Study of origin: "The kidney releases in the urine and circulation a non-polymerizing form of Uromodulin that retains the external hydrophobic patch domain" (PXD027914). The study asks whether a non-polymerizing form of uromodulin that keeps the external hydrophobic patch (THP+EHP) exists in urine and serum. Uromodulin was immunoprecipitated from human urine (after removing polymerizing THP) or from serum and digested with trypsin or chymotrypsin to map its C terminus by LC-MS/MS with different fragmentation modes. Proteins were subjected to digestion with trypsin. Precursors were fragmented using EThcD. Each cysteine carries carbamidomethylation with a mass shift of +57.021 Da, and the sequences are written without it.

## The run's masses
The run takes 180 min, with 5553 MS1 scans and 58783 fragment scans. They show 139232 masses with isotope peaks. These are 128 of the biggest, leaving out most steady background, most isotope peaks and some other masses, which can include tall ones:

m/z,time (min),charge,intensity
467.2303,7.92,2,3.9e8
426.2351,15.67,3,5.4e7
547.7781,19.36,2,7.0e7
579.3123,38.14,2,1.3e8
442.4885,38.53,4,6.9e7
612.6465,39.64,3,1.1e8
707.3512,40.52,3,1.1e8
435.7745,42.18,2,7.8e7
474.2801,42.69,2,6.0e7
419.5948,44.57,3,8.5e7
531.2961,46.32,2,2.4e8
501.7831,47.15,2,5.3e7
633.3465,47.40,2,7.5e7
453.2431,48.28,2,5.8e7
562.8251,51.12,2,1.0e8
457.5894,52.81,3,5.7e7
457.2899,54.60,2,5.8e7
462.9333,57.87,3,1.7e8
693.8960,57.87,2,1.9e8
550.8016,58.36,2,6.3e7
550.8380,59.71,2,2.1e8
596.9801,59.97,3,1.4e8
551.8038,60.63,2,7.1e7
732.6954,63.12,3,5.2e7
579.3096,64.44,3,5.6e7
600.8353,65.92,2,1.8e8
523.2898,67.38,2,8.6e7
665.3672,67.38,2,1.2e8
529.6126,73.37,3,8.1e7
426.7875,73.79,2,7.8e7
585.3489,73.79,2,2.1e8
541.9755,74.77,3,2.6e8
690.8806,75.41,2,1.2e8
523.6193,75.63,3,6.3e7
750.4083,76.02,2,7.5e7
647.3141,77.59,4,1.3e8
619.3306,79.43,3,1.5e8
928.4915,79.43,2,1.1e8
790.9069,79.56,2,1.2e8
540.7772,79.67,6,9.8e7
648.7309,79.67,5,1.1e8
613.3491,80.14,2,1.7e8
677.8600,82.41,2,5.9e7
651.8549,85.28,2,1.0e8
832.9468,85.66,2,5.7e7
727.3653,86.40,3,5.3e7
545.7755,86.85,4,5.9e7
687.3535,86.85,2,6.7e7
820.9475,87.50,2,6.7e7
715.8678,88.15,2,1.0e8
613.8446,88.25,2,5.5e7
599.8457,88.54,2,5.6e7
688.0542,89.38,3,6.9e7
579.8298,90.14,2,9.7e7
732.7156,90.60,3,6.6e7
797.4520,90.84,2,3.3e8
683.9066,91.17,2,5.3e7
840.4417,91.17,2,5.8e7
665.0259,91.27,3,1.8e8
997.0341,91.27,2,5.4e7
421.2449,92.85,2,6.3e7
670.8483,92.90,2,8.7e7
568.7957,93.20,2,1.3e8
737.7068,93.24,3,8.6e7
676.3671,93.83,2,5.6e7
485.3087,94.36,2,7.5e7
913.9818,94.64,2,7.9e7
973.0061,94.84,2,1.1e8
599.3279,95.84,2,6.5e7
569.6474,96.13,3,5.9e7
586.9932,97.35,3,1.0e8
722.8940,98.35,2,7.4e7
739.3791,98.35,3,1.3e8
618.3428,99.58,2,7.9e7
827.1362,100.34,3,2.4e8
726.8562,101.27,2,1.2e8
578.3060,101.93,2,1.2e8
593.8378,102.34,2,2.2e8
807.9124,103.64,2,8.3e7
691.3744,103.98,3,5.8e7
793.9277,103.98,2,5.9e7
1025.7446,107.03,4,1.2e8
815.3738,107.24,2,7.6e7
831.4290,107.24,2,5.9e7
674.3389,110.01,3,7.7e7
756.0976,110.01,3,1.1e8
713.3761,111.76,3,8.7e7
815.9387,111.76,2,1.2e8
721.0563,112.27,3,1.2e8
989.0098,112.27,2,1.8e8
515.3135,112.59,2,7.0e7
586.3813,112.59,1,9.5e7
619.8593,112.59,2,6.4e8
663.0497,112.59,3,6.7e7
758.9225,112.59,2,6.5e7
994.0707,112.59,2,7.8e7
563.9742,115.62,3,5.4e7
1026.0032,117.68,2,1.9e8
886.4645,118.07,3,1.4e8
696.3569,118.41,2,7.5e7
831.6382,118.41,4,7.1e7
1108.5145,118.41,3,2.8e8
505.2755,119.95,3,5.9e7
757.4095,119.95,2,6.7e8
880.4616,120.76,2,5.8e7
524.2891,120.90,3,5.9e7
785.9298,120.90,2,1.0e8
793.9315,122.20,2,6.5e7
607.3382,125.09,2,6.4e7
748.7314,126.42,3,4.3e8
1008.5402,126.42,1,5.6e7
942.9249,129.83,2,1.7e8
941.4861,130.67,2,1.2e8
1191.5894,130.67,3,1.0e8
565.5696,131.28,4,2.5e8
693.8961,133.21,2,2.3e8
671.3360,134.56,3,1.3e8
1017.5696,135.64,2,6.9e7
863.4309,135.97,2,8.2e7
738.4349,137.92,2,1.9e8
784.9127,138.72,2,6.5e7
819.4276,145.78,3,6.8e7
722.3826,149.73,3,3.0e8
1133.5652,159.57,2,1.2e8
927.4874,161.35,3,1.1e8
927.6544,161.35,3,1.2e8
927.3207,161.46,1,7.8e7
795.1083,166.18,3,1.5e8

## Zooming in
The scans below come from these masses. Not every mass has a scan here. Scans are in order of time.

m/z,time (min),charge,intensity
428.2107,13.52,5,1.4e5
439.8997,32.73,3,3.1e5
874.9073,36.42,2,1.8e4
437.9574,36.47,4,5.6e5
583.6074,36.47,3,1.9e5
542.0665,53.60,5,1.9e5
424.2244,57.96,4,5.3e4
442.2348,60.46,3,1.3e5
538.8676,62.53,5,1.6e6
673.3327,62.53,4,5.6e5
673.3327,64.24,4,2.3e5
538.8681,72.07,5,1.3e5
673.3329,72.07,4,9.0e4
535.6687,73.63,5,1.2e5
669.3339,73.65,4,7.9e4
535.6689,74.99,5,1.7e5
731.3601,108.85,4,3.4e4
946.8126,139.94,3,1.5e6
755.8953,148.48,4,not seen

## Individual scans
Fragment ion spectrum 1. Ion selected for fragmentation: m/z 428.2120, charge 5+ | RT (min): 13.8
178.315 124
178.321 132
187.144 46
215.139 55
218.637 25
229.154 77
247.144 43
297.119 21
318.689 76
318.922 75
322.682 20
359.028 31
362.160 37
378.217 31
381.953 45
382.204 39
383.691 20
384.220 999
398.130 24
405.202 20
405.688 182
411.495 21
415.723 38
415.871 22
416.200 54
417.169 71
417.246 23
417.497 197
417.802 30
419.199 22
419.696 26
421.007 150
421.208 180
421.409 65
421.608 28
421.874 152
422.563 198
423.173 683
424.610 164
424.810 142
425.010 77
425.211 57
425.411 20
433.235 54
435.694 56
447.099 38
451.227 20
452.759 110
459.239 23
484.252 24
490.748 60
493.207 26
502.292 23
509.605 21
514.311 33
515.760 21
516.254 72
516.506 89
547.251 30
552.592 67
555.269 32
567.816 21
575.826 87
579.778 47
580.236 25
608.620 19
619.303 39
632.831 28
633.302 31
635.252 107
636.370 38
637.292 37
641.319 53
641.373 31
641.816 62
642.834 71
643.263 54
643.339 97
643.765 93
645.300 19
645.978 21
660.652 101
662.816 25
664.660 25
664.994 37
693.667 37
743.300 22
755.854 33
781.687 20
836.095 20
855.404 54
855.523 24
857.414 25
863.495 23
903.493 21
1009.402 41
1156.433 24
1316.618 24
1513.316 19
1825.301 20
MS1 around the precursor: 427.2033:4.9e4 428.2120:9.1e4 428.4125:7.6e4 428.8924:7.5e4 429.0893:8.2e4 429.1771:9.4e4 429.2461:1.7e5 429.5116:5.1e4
Possible sequences:
* ERPVATGHDEQSWAQNRR: 0.99
Annotated peaks: 424.61 precursor-H2O⁵⁺, 424.81 precursor-NH3⁵⁺, 660.65 c17³⁺, 425.01 precursor-NH3⁵⁺ iso1, 552.59 y14³⁺, 490.75 c9²⁺, 425.21 precursor-NH3⁵⁺ iso2, 855.40 c15²⁺, 433.24 c8²⁺, 579.78 z9²⁺, 619.30 c11²⁺, 415.72 y6²⁺, 664.99 z17³⁺ iso1, 637.29 z10²⁺, 755.85 c13²⁺, 555.27 c10²⁺, 547.25 z14³⁺, 664.66 z17³⁺, 662.82 c12²⁺, 459.24 y7²⁺, 425.41 precursor-NH3⁵⁺ iso3, 451.23 z7²⁺, 322.68 y5²⁺, 645.30 y10²⁺, 608.62 c16³⁺

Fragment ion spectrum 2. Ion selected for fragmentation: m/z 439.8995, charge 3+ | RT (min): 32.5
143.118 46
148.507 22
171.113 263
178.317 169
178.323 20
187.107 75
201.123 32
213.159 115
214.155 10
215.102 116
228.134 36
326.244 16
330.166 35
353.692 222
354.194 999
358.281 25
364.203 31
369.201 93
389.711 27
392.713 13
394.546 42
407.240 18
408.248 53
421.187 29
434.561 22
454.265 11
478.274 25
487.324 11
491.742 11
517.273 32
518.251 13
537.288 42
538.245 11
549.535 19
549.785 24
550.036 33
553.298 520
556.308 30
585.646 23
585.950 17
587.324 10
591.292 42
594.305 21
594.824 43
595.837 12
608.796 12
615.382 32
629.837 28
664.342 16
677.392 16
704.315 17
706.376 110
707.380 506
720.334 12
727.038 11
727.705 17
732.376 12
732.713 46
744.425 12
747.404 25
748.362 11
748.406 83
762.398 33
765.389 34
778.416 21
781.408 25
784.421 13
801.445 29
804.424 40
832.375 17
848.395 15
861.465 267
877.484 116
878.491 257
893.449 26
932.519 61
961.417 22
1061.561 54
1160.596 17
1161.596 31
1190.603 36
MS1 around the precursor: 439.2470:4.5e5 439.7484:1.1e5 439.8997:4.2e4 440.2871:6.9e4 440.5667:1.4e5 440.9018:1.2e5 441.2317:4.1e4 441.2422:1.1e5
Possible sequences:
* KIVEQEGLDMR: 0.90
Annotated peaks: 591.29 y5, 615.38 c5, 364.20 b6²⁺, 801.45 c7, 421.19 y3, 358.28 c3, 961.42 z8, 832.38 z7, 704.32 z6, 1160.60 c10, 848.40 y7, 518.25 z4, 392.71 b7²⁺, 784.42 b7, 744.43 c6, 720.33 y6, 487.32 c4

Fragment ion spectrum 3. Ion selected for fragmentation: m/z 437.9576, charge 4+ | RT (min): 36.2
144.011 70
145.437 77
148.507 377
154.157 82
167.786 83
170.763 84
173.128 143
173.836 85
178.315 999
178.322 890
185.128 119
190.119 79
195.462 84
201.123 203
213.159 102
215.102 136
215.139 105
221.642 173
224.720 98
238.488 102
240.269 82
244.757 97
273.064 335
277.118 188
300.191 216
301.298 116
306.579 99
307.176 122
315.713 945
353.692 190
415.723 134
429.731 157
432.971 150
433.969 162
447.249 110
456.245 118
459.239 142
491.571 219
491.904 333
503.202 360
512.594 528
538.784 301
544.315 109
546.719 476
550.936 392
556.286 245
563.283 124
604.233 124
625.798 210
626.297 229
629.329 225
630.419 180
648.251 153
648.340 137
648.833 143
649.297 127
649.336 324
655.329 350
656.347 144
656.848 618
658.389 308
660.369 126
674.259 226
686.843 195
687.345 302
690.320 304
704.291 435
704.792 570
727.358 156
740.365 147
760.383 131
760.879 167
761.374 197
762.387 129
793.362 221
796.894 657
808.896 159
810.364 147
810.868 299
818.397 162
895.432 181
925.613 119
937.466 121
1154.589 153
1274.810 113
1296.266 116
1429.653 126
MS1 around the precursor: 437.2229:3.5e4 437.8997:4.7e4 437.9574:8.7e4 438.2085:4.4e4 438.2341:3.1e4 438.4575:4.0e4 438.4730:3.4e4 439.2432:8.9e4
Possible sequences:
* FEGCYHGHSDSLLVK: 0.99
Annotated peaks: 704.79 c12²⁺ iso1, 546.72 c9²⁺, 704.29 c12²⁺, 503.20 c8²⁺, 491.90 y13³⁺ iso1, 658.39 z6, 538.78 z10²⁺, 674.26 c5, 793.36 z14²⁺, 491.57 y13³⁺, 277.12 b2, 810.36 c14²⁺, 604.23 c10²⁺

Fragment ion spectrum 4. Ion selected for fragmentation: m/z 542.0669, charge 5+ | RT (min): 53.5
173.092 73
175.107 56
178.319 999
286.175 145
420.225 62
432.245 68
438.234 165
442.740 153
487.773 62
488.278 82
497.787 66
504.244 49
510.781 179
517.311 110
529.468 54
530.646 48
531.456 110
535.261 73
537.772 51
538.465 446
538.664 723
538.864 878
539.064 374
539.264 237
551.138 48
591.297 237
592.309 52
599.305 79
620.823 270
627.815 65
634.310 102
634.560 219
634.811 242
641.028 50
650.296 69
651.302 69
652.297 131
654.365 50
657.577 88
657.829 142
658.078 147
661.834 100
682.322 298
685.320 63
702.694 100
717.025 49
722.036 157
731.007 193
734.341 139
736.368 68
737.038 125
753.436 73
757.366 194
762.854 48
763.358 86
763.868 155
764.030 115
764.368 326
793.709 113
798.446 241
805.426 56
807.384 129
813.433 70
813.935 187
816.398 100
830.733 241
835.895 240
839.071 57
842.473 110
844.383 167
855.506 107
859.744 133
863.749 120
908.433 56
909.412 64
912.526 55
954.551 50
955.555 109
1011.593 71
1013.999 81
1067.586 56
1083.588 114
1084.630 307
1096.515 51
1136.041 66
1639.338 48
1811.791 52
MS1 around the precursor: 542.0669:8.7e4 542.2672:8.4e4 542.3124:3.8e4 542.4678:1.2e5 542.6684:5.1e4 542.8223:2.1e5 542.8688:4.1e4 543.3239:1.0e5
Possible sequences:
* TATFM[Oxidation]PKPLYGDNGSGM[Oxidation]HVHVSISK: 0.99
Annotated peaks: 538.86 precursor-NH3⁵⁺ iso1, 538.66 precursor-NH3⁵⁺, 538.47 precursor-H2O⁵⁺, 539.06 precursor-NH3⁵⁺ iso2, 682.32 c6, 620.82 c11²⁺, 830.73 c23³⁺, 835.90 c16²⁺, 539.26 precursor-NH3⁵⁺ iso3, 591.30 z11²⁺, 757.37 z21³⁺, 731.01 c20³⁺, 510.78 c9²⁺, 844.38 z16²⁺, 438.23 c4, 763.87 c14²⁺, 734.34 z14²⁺, 859.74 c24³⁺, 652.30 c18³⁺, 807.38 c15²⁺, 863.75 z24³⁺, 764.03 c21³⁺, 517.31 z5, 763.36 z15²⁺ iso1, 599.31 y11²⁺, 753.44 z7, 173.09 b2, 627.82 y12²⁺, 909.41 c17²⁺, 685.32 c19³⁺, 592.31 c10²⁺, 654.37 z6, 504.24 b5-CH4SO, 762.85 z15²⁺

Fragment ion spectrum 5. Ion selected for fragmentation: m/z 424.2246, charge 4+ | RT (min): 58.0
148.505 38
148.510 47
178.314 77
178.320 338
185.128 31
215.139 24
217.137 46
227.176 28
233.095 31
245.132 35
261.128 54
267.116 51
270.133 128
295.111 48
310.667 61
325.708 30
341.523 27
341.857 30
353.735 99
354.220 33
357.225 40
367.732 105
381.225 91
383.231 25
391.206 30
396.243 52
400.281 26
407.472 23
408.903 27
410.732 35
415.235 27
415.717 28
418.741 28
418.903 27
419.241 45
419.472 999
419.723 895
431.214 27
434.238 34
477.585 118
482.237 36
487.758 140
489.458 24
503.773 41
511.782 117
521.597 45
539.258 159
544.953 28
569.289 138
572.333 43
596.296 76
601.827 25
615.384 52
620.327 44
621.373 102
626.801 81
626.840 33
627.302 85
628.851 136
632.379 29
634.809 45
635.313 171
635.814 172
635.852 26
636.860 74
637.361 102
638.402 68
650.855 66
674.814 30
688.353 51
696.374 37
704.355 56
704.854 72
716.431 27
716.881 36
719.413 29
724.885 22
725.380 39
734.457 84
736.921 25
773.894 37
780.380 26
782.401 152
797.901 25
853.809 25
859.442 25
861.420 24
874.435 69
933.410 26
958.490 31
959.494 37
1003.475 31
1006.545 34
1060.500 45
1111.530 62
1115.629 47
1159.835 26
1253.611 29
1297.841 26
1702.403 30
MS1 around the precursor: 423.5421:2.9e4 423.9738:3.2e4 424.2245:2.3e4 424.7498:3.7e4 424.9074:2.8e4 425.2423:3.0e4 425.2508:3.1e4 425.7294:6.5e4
Possible sequences: no peptide assigned

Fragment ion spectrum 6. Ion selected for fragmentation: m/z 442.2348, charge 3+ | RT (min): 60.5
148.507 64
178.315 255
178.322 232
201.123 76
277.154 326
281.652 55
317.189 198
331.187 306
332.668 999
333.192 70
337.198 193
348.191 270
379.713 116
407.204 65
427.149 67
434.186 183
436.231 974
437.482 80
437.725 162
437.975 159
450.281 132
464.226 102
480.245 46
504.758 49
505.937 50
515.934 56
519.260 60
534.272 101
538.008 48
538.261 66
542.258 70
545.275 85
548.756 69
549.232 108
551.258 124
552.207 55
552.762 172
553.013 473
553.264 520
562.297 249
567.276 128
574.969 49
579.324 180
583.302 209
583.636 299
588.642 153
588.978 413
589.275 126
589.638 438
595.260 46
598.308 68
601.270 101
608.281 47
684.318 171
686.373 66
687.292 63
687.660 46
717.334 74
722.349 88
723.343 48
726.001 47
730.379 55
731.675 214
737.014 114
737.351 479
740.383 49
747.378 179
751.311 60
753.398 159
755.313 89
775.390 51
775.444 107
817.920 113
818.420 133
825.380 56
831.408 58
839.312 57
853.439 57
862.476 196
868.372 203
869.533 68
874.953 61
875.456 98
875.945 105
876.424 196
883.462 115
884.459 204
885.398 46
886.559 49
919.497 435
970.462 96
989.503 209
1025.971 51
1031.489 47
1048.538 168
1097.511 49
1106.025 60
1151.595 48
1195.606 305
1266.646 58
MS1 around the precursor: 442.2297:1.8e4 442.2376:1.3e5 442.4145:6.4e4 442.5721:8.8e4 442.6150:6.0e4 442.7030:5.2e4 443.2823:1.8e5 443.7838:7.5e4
Possible sequences:
* YRLEVPSGEFK: 0.99
Annotated peaks: 332.67 y6²⁺, 436.23 precursor-H2O³⁺, 919.50 c8, 277.15 y2-NH3, 331.19 b5²⁺, 1195.61 c10, 562.30 b4, 989.50 z9, 884.46 b8-H2O, 876.42 z8, 862.48 c7, 337.20 c2, 579.32 c4, 747.38 z7, 1048.54 c9, 450.28 c3, 567.28 y5, 551.26 z5, 379.71 b6²⁺, 775.44 c6, 464.23 z4, 545.28 b4-NH3, 598.31 c10²⁺, 407.20 z3, 281.65 b4²⁺, 480.25 y4

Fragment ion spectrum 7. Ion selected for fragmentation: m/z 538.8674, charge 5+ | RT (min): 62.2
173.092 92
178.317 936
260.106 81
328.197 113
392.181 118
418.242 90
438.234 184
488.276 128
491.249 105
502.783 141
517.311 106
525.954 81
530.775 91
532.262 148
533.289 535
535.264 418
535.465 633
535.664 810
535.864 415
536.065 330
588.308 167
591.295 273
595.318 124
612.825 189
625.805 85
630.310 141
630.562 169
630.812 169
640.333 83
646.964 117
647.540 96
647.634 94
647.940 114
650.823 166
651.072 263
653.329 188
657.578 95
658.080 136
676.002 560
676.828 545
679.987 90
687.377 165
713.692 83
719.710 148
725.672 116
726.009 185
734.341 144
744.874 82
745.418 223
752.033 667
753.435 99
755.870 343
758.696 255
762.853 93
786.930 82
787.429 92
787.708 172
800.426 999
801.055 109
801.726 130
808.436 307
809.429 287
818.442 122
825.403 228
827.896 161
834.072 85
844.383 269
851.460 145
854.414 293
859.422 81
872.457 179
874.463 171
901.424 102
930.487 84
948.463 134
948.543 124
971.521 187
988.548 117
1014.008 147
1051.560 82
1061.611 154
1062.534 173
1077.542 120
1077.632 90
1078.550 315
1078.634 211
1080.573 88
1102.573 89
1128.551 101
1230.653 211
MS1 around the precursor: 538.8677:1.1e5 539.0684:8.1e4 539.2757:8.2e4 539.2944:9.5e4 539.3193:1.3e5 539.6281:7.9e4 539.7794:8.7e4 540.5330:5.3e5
Against scan 4, the neutral mass is about 16.00 Da lighter. Recurring here: that scan's b2, c4, z5, z7, z11²⁺, z14²⁺, z15²⁺ and z16²⁺. Shifted by that mass, divided by the ion's charge: scan 4's c9²⁺ to 502.78, c11²⁺ to 612.83, c14²⁺ to 755.87, c16²⁺ to 827.90, c18³⁺ to 646.96.
Possible sequences:
* TATFMPKPLYGDNGSGM[Oxidation]HVHVSISK: 0.99
Annotated peaks: 535.66 precursor-NH3⁵⁺ iso1, 752.03 z21³⁺, 535.47 precursor-NH3⁵⁺, 676.00 z19³⁺, 676.83 z13²⁺, 535.26 precursor-H2O⁵⁺, 535.86 precursor-NH3⁵⁺ iso2, 755.87 c14²⁺, 536.07 precursor-NH3⁵⁺ iso3, 854.41 c24³⁺, 591.30 z11²⁺, 844.38 z16²⁺, 758.70 c21³⁺, 825.40 c23³⁺, 612.83 c11²⁺, 726.01 c20³⁺ iso1, 438.23 c4, 787.71 c22³⁺, 827.90 c16²⁺, 734.34 z14²⁺, 502.78 c9²⁺, 948.46 y18-H2O²⁺, 646.96 c18³⁺, 725.67 c20³⁺, 801.06 z22³⁺, 517.31 z5, 753.44 z7, 762.85 z15²⁺, 173.09 b2, 679.99 c19³⁺, 418.24 z4, 713.69 y20³⁺

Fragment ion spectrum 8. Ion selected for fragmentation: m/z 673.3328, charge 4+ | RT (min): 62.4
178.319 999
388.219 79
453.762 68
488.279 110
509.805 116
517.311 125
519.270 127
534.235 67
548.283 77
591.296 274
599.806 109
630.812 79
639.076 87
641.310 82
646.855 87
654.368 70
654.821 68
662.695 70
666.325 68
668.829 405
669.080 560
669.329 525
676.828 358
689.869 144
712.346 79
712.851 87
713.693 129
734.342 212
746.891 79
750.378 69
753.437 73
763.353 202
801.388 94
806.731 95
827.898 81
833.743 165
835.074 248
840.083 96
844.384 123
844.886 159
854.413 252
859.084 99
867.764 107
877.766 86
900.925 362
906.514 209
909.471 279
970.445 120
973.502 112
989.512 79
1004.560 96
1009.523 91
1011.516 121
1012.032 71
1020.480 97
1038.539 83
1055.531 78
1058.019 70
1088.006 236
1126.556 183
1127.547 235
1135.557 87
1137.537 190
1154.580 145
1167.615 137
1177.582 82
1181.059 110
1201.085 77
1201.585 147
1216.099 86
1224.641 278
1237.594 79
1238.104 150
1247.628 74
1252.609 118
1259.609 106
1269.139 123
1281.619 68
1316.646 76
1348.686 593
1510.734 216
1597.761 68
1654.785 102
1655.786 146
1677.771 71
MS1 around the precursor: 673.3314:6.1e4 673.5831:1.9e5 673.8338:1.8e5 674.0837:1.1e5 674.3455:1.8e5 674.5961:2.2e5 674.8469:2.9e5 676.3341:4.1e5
The same neutral mass as scan 7, in a different charge state and at about the same time. The peaks in common include that scan's c24³⁺, y20³⁺, z5, z7, z11²⁺, z13²⁺, z14²⁺ and z16²⁺.
Possible sequences:
* TATFMPKPLYGDNGSGM[Oxidation]HVHVSISK: 0.99
Annotated peaks: 669.08 precursor-NH3⁴⁺, 669.33 precursor-NH3⁴⁺ iso1, 668.83 precursor-H2O⁴⁺, 900.93 z17²⁺, 676.83 z13²⁺, 1224.64 c11, 591.30 z11²⁺, 854.41 c24³⁺, 1088.01 c20²⁺, 1127.55 z21²⁺, 1510.73 c14, 734.34 z14²⁺, 906.51 y8, 1137.54 c21²⁺, 1126.56 y21-H2O²⁺, 844.89 z16²⁺ iso1, 1238.10 c23²⁺ iso1, 1201.59 z22²⁺ iso1, 1655.79 c16 iso1, 1167.62 c10, 713.69 y20³⁺, 519.27 z9²⁺, 517.31 z5, 844.38 z16²⁺, 1181.06 c22²⁺, 1259.61 y23²⁺, 1654.79 c16, 840.08 y23³⁺, 1004.56 c9, 1135.56 y21²⁺, 1038.54 z9+H, 827.90 c16²⁺, 1237.59 c23²⁺, 1201.09 z22²⁺, 753.44 z7, 654.37 z6, 1597.76 c15, 453.76 y8²⁺, 666.33 c6, 534.24 b5-H2O

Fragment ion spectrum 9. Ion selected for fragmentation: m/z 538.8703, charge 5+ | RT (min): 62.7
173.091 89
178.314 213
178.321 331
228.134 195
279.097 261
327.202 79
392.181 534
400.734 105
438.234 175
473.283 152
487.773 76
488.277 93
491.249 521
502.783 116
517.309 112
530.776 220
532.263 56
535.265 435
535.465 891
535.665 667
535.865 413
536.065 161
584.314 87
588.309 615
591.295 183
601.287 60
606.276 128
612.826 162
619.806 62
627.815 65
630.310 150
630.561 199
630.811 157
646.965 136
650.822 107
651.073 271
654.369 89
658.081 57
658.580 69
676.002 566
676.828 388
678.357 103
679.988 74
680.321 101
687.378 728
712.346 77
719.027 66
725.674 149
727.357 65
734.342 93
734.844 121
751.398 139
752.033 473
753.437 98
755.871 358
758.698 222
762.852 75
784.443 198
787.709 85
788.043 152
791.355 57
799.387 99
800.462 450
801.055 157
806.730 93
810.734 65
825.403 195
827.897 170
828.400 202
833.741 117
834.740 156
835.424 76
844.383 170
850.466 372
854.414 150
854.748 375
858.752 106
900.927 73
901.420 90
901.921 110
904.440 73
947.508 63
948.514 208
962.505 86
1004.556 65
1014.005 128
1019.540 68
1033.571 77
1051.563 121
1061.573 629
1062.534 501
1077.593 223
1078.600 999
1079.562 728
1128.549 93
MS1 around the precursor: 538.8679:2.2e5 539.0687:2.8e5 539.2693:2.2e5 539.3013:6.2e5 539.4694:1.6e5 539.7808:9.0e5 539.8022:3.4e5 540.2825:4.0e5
The same neutral mass as scan 8, at another charge and at about the same time. Shared peaks include that scan's z5, z6, z7, z11²⁺, z13²⁺, z14²⁺, z16²⁺ and z17²⁺.
Possible sequences:
* TATFMPKPLYGDNGSGM[Oxidation]HVHVSISK: 0.99
Annotated peaks: 535.47 precursor-NH3⁵⁺, 535.67 precursor-NH3⁵⁺ iso1, 676.00 z19³⁺, 752.03 z21³⁺, 535.27 precursor-H2O⁵⁺, 535.87 precursor-NH3⁵⁺ iso2, 676.83 z13²⁺, 854.75 c24³⁺ iso1, 755.87 c14²⁺, 758.70 c21³⁺, 828.40 c16²⁺ iso1, 825.40 c23³⁺, 591.30 z11²⁺, 438.23 c4, 844.38 z16²⁺, 827.90 c16²⁺, 612.83 c11²⁺, 536.07 precursor-NH3⁵⁺ iso3, 801.06 z22³⁺, 834.74 z23³⁺, 788.04 c22³⁺ iso1, 854.41 c24³⁺, 725.67 c20³⁺, 646.97 c18³⁺, 734.84 z14²⁺ iso1, 502.78 c9²⁺, 517.31 z5, 901.92 c17²⁺ iso1, 680.32 c19³⁺ iso1, 799.39 c15²⁺, 753.44 z7, 734.34 z14²⁺, 901.42 c17²⁺, 173.09 b2, 654.37 z6, 584.31 c10²⁺, 787.71 c22³⁺, 762.85 z15²⁺, 679.99 c19³⁺, 900.93 z17²⁺, 727.36 c13²⁺, 1004.56 c9, 627.82 y12²⁺, 619.81 z12²⁺

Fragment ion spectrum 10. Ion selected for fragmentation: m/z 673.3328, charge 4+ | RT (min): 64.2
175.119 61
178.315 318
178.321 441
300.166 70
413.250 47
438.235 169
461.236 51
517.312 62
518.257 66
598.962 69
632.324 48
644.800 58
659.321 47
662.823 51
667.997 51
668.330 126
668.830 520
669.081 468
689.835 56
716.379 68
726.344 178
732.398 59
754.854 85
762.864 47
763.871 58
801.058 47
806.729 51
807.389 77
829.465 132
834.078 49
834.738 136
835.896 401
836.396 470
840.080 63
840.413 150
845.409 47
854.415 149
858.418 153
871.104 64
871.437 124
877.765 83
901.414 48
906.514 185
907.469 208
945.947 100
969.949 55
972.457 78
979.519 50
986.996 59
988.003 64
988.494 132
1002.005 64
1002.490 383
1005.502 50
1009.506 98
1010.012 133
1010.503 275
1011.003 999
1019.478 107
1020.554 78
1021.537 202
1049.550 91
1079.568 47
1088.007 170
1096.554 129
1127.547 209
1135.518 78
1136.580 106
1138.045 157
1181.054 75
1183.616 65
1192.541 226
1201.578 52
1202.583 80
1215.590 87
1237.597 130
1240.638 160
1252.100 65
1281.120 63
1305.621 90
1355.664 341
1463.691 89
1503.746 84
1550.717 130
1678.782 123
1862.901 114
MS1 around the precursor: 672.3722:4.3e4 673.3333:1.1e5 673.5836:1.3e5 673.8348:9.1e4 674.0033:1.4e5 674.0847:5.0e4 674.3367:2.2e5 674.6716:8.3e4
The same precursor as scan 8, but 2 min later. A modification may sit on another residue here, which would move the fragments between the two sites. Shared peaks include that scan's c20²⁺, c22²⁺, c23²⁺, c24³⁺, y8, y23³⁺, z5 and z21²⁺.
Possible sequences:
* TATFM[Oxidation]PKPLYGDNGSGMHVHVSISK: 0.99
Annotated peaks: 668.83 z13²⁺, 836.40 c16²⁺ iso1, 669.08 precursor-NH3⁴⁺, 835.90 c16²⁺, 1355.66 c12, 1127.55 z21²⁺, 907.47 c8, 1021.54 z9, 906.51 y8, 726.34 z14²⁺, 1088.01 c20²⁺, 438.24 c4, 1240.64 c11, 858.42 z24³⁺, 840.41 y23³⁺ iso1, 854.42 c24³⁺, 834.74 z23³⁺, 1237.60 c23²⁺, 668.33 y13-NH3²⁺, 1019.48 c19²⁺, 754.85 z15²⁺, 1020.55 c9, 807.39 c15²⁺, 1181.05 c22²⁺, 1183.62 c10, 1281.12 c24²⁺, 840.08 y23³⁺, 517.31 z5, 763.87 c14²⁺, 969.95 c18²⁺, 1005.50 z19²⁺, 901.41 c17²⁺, 1079.57 z10+H, 801.06 z22³⁺, 762.86 y15²⁺

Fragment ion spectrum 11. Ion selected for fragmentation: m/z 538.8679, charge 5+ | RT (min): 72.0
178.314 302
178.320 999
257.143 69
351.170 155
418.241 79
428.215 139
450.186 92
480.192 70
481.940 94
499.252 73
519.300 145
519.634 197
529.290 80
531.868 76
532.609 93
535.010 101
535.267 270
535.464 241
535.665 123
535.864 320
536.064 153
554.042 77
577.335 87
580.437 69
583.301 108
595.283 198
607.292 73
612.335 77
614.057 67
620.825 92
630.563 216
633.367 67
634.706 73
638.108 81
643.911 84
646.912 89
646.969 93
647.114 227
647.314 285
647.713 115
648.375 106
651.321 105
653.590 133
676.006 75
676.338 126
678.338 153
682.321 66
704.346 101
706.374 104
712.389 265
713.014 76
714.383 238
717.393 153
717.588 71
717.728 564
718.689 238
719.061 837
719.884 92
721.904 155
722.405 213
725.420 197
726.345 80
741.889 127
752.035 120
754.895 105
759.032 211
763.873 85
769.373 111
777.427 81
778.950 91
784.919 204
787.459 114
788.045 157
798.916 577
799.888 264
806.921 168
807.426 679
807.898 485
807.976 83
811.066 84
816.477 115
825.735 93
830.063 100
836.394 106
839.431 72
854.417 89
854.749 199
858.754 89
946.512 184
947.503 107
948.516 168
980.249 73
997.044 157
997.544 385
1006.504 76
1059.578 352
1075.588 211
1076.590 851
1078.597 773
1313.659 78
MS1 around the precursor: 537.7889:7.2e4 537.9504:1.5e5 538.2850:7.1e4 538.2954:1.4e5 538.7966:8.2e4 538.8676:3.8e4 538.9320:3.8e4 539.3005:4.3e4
Same neutral mass as scan 10, in a different charge state, but 8 min later. Recurring here: scan 10's c14²⁺, c24³⁺ and z14²⁺.
Possible sequences:
* TATFM[Oxidation]PKPLYGDNGSGMHVHVSISK: 0.85
* another sequence or form: 0.15
Annotated peaks: 535.86 precursor-NH3⁵⁺ iso2, 535.27 precursor-H2O⁵⁺, 535.46 precursor-NH3⁵⁺, 854.75 c24³⁺ iso1, 678.34 c12²⁺, 536.06 precursor-NH3⁵⁺ iso3, 676.34 y19³⁺ iso1, 535.67 precursor-NH3⁵⁺ iso1, 752.04 z21³⁺, 583.30 z11²⁺, 836.39 z16²⁺, 646.97 c18³⁺, 620.83 c11²⁺, 854.42 c24³⁺, 763.87 c14²⁺, 726.35 z14²⁺, 418.24 z4, 676.01 y19³⁺, 682.32 c6
Probable co-eluting peptide: AGDIAALIGM[Oxidation]K (2+, m/z 538.30): 351.17 y3, 428.22 b5, 499.25 b6, 577.34 y5, 612.34 b7, 648.38 y6, 725.42 b8

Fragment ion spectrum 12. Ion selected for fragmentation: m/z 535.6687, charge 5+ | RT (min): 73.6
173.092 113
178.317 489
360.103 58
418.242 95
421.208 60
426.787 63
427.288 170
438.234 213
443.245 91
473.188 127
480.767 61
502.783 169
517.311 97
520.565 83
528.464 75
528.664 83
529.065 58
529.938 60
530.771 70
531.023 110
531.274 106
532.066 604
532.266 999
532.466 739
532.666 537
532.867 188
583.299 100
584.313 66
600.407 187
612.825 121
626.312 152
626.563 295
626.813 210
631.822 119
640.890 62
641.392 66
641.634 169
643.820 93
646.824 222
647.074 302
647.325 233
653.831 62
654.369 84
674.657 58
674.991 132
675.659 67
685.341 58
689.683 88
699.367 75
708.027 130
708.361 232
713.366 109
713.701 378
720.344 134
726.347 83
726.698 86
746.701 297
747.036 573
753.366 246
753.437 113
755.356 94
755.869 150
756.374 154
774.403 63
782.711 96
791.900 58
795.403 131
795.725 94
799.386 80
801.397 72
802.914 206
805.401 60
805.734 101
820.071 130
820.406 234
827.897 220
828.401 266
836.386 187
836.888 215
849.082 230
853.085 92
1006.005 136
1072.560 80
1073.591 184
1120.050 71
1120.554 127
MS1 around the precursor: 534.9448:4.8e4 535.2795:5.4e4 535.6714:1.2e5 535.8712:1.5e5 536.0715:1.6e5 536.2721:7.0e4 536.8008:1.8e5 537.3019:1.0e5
Compared with scan 7, the neutral mass is about 15.99 Da lighter. Shared peaks include that scan's c4, c9²⁺, c11²⁺, c14²⁺, c16²⁺, z4, z5 and z7. Moved by the same mass, divided by the ion's charge: scan 7's c18³⁺ to 641.63, c19³⁺ to 674.66, c20³⁺ to 720.34, c21³⁺ to 753.37, c23³⁺ to 820.07.
Possible sequences:
* TATFMPKPLYGDNGSGMHVHVSISK: 0.99
Annotated peaks: 532.27 precursor-NH3⁵⁺, 532.47 precursor-NH3⁵⁺ iso1, 532.07 precursor-H2O⁵⁺, 747.04 z21³⁺ iso1, 532.67 precursor-NH3⁵⁺ iso2, 746.70 z21³⁺, 828.40 c16²⁺ iso1, 753.37 c21³⁺, 820.41 c23³⁺ iso1, 708.36 y20³⁺, 849.08 c24³⁺, 827.90 c16²⁺, 836.89 z16²⁺ iso1, 438.23 c4, 532.87 precursor-NH3⁵⁺ iso3, 836.39 z16²⁺, 502.78 c9²⁺, 641.63 c18³⁺, 756.37 c14²⁺ iso1, 755.87 c14²⁺, 720.34 c20³⁺, 674.99 c19³⁺ iso1, 820.07 c23³⁺, 612.83 c11²⁺, 173.09 b2, 753.44 z7, 583.30 z11²⁺, 517.31 z5, 418.24 z4, 795.73 z22³⁺, 853.09 z24³⁺, 654.37 z6, 726.35 z14²⁺, 799.39 c15²⁺, 584.31 c10²⁺, 421.21 b4, 674.66 c19³⁺

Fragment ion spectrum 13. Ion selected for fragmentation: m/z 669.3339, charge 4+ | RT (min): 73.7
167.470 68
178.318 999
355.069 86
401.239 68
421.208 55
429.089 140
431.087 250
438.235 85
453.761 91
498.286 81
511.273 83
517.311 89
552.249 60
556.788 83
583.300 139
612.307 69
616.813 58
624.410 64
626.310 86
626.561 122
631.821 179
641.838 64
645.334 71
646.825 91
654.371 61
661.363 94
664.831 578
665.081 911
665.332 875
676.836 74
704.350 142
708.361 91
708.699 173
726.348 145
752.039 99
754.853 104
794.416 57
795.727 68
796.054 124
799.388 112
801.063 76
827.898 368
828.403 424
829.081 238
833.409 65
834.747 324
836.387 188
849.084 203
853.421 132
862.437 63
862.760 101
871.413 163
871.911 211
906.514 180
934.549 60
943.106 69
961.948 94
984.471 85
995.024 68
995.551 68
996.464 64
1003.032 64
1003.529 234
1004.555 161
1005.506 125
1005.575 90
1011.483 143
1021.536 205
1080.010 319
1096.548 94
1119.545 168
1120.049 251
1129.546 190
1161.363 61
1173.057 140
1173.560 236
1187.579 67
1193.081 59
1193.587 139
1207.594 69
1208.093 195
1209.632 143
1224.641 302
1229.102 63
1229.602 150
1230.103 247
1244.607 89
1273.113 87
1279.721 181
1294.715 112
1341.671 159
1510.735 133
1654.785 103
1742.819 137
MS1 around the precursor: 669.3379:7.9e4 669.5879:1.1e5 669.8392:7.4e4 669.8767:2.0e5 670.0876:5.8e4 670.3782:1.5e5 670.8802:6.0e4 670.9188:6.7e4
The same neutral mass as scan 12, in a different charge state and at about the same time. Recurring here: that scan's c24³⁺, y20³⁺, z5, z6, z11²⁺, z14²⁺, z16²⁺ and z22³⁺.
Possible sequences:
* TATFMPKPLYGDNGSGMHVHVSISK: 0.99
Annotated peaks: 665.08 precursor-NH3⁴⁺, 665.33 precursor-NH3⁴⁺ iso1, 664.83 precursor-H2O⁴⁺, 828.40 c16²⁺ iso1, 827.90 c16²⁺, 834.75 y23³⁺, 1080.01 c20²⁺, 1224.64 c11, 1120.05 z21²⁺ iso1, 1230.10 c23²⁺ iso1, 1173.56 c22²⁺ iso1, 1021.54 z9, 849.08 c24³⁺, 1129.55 c21²⁺, 836.39 z16²⁺, 906.51 y8, 708.70 y20³⁺ iso1, 1119.55 z21²⁺, 1004.56 c9, 1229.60 c23²⁺, 726.35 z14²⁺, 1011.48 c19²⁺, 1173.06 c22²⁺, 1193.59 z22²⁺ iso1, 583.30 z11²⁺, 1510.74 c14, 1005.51 z19²⁺, 796.05 z22³⁺ iso1, 626.56 y23⁴⁺ iso1, 799.39 c15²⁺, 754.85 z15²⁺, 1654.79 c16, 752.04 y21³⁺, 961.95 c18²⁺, 708.36 y20³⁺, 453.76 y8²⁺, 517.31 z5, 1273.11 c24²⁺, 626.31 y23⁴⁺, 438.24 c4, 511.27 z9²⁺, 801.06 y22³⁺, 676.84 y13²⁺, 795.73 z22³⁺, 654.37 z6, 552.25 b5, 1193.08 z22²⁺, 794.42 c7, 421.21 b4

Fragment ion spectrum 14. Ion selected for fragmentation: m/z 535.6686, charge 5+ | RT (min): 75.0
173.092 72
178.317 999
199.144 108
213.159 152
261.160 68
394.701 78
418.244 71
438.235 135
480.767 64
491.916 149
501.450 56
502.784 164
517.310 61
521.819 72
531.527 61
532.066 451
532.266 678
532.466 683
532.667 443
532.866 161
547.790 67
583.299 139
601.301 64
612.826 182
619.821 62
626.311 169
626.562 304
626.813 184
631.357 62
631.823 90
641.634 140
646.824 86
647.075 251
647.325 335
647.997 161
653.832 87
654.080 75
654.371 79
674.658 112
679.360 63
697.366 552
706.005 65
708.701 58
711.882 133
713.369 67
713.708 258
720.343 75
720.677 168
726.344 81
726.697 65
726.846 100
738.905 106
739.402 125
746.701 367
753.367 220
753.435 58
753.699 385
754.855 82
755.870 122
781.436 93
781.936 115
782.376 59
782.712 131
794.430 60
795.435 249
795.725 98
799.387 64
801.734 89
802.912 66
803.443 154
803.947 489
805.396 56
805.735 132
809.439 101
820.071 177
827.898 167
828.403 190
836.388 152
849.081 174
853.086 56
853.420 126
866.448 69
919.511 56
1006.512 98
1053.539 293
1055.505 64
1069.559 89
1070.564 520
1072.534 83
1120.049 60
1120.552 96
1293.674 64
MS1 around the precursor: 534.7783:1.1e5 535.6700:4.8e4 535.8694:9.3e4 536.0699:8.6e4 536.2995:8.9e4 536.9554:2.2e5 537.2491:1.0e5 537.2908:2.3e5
The same neutral mass as scan 13, in a different charge state. Recurring here: that scan's c24³⁺, z5, z6, z11²⁺, z14²⁺, z15²⁺, z16²⁺ and z22³⁺.
Possible sequences:
* TATFMPKPLYGDNGSGMHVHVSISK: 0.99
Annotated peaks: 532.47 precursor-NH3⁵⁺ iso1, 532.27 precursor-NH3⁵⁺, 532.07 precursor-H2O⁵⁺, 532.67 precursor-NH3⁵⁺ iso2, 753.70 c21³⁺ iso1, 746.70 z21³⁺, 753.37 c21³⁺, 828.40 c16²⁺ iso1, 612.83 c11²⁺, 820.07 c23³⁺, 849.08 c24³⁺, 720.68 c20³⁺ iso1, 827.90 c16²⁺, 502.78 c9²⁺, 532.87 precursor-NH3⁵⁺ iso3, 836.39 z16²⁺, 641.63 c18³⁺, 583.30 z11²⁺, 438.24 c4, 782.71 c22³⁺ iso1, 853.42 z24³⁺ iso1, 755.87 c14²⁺, 674.66 c19³⁺, 726.85 z14²⁺ iso1, 795.73 z22³⁺, 754.86 z15²⁺, 726.34 z14²⁺, 654.37 z6, 720.34 c20³⁺, 173.09 b2, 418.24 z4, 547.79 y10²⁺, 799.39 c15²⁺, 619.82 y12²⁺, 517.31 z5, 794.43 c7, 782.38 c22³⁺, 753.44 z7, 853.09 z24³⁺

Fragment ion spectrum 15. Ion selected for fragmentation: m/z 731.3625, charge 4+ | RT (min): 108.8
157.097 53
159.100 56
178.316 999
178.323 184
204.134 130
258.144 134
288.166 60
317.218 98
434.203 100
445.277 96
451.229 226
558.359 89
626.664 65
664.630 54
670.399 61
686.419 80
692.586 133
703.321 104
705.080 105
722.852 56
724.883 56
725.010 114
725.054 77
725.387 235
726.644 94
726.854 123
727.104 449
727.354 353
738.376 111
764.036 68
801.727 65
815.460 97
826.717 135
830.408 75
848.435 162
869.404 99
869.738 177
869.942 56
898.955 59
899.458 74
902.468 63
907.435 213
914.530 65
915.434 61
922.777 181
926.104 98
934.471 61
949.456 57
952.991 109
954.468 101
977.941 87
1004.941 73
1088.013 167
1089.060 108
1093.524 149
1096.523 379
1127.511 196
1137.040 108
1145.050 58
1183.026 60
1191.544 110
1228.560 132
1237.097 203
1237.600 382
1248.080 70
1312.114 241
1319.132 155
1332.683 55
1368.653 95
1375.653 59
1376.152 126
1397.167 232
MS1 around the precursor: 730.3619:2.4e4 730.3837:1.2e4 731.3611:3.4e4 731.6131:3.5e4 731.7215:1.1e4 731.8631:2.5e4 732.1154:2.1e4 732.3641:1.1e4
Possible sequences:
* GVNYSISSACATSAHCIGTAVEQIQLGK: 0.90
Annotated peaks: 727.10 precursor-NH3⁴⁺, 1237.60 z24²⁺ iso1, 727.35 precursor-NH3⁴⁺ iso1, 1312.11 c25²⁺, 1397.17 c27²⁺, 451.23 c4, 1237.10 z24²⁺, 1127.51 c11, 922.78 y26³⁺, 848.44 z16²⁺, 1093.52 z21²⁺, 1228.56 c12, 204.13 y2, 1376.15 z26²⁺ iso1, 726.85 precursor-H2O⁴⁺, 738.38 c7, 1191.54 c23²⁺, 1137.04 z22²⁺, 434.20 b4, 317.22 y3, 815.46 y7, 445.28 y4, 1368.65 c26²⁺, 558.36 y5, 977.94 c19²⁺, 686.42 y6, 830.41 y24³⁺, 899.46 z17²⁺ iso1, 1004.94 b20²⁺, 1248.08 c24²⁺, 914.53 y8, 934.47 z18²⁺, 670.40 z6, 288.17 c3, 1183.03 b23²⁺, 898.96 z17²⁺, 1375.65 z26²⁺, 1145.05 y22²⁺, 157.10 b2

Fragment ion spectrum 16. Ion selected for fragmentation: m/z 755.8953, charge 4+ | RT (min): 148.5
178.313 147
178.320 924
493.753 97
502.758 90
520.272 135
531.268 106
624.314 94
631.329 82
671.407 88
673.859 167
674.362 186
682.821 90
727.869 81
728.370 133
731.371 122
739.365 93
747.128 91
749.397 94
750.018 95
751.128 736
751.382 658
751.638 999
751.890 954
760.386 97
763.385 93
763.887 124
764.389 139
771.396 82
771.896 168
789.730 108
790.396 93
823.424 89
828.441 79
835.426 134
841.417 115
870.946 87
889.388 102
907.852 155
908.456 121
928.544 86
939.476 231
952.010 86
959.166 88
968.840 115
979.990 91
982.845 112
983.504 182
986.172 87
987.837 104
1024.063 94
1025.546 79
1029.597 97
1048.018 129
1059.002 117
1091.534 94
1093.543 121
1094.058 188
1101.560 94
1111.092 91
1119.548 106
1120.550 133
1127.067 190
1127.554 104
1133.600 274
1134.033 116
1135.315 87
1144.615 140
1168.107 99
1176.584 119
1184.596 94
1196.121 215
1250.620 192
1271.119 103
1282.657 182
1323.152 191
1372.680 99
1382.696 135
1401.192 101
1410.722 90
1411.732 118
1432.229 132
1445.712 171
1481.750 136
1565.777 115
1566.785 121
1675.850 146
Possible sequences:
* ELAQLVLGSTDVPYGDKVFHFGEPFVR: 0.99
Annotated peaks: 751.64 precursor-NH3⁴⁺, 751.89 precursor-NH3⁴⁺ iso1, 751.38 precursor-H2O⁴⁺, 939.48 z16²⁺, 1196.12 c22²⁺, 674.36 z11²⁺ iso1, 673.86 z11²⁺, 1675.85 c16, 1144.62 c11, 1382.70 c25²⁺, 835.43 z7, 1120.55 z9+H, 1432.23 c26²⁺, 731.37 z12²⁺, 841.42 z14²⁺, 789.73 y21³⁺, 531.27 VFHF internal, 1119.55 z9, 1127.55 y20²⁺, 1029.60 c10, 671.41 c6, 959.17 z26³⁺, 928.54 c9, 952.01 c18²⁺, 631.33 z5, 1025.55 c19²⁺

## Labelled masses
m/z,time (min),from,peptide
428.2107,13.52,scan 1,ERPVATGHDEQSWAQNRR
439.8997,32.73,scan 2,KIVEQEGLDMR
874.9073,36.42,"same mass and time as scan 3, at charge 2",FEGCYHGHSDSLLVK
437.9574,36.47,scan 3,FEGCYHGHSDSLLVK
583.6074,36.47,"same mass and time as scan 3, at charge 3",FEGCYHGHSDSLLVK
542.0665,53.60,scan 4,TATFM[Oxidation]PKPLYGDNGSGM[Oxidation]HVHVSISK
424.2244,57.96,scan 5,unknown
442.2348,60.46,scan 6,YRLEVPSGEFK
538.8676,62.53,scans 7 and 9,TATFMPKPLYGDNGSGM[Oxidation]HVHVSISK
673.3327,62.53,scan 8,TATFMPKPLYGDNGSGM[Oxidation]HVHVSISK
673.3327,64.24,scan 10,TATFM[Oxidation]PKPLYGDNGSGMHVHVSISK
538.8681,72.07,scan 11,TATFM[Oxidation]PKPLYGDNGSGMHVHVSISK
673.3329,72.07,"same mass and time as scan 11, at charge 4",TATFM[Oxidation]PKPLYGDNGSGMHVHVSISK
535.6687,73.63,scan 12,TATFMPKPLYGDNGSGMHVHVSISK
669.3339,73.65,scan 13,TATFMPKPLYGDNGSGMHVHVSISK
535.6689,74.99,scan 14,TATFMPKPLYGDNGSGMHVHVSISK
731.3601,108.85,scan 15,GVNYSISSACATSAHCIGTAVEQIQLGK
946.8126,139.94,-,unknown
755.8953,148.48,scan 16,ELAQLVLGSTDVPYGDKVFHFGEPFVR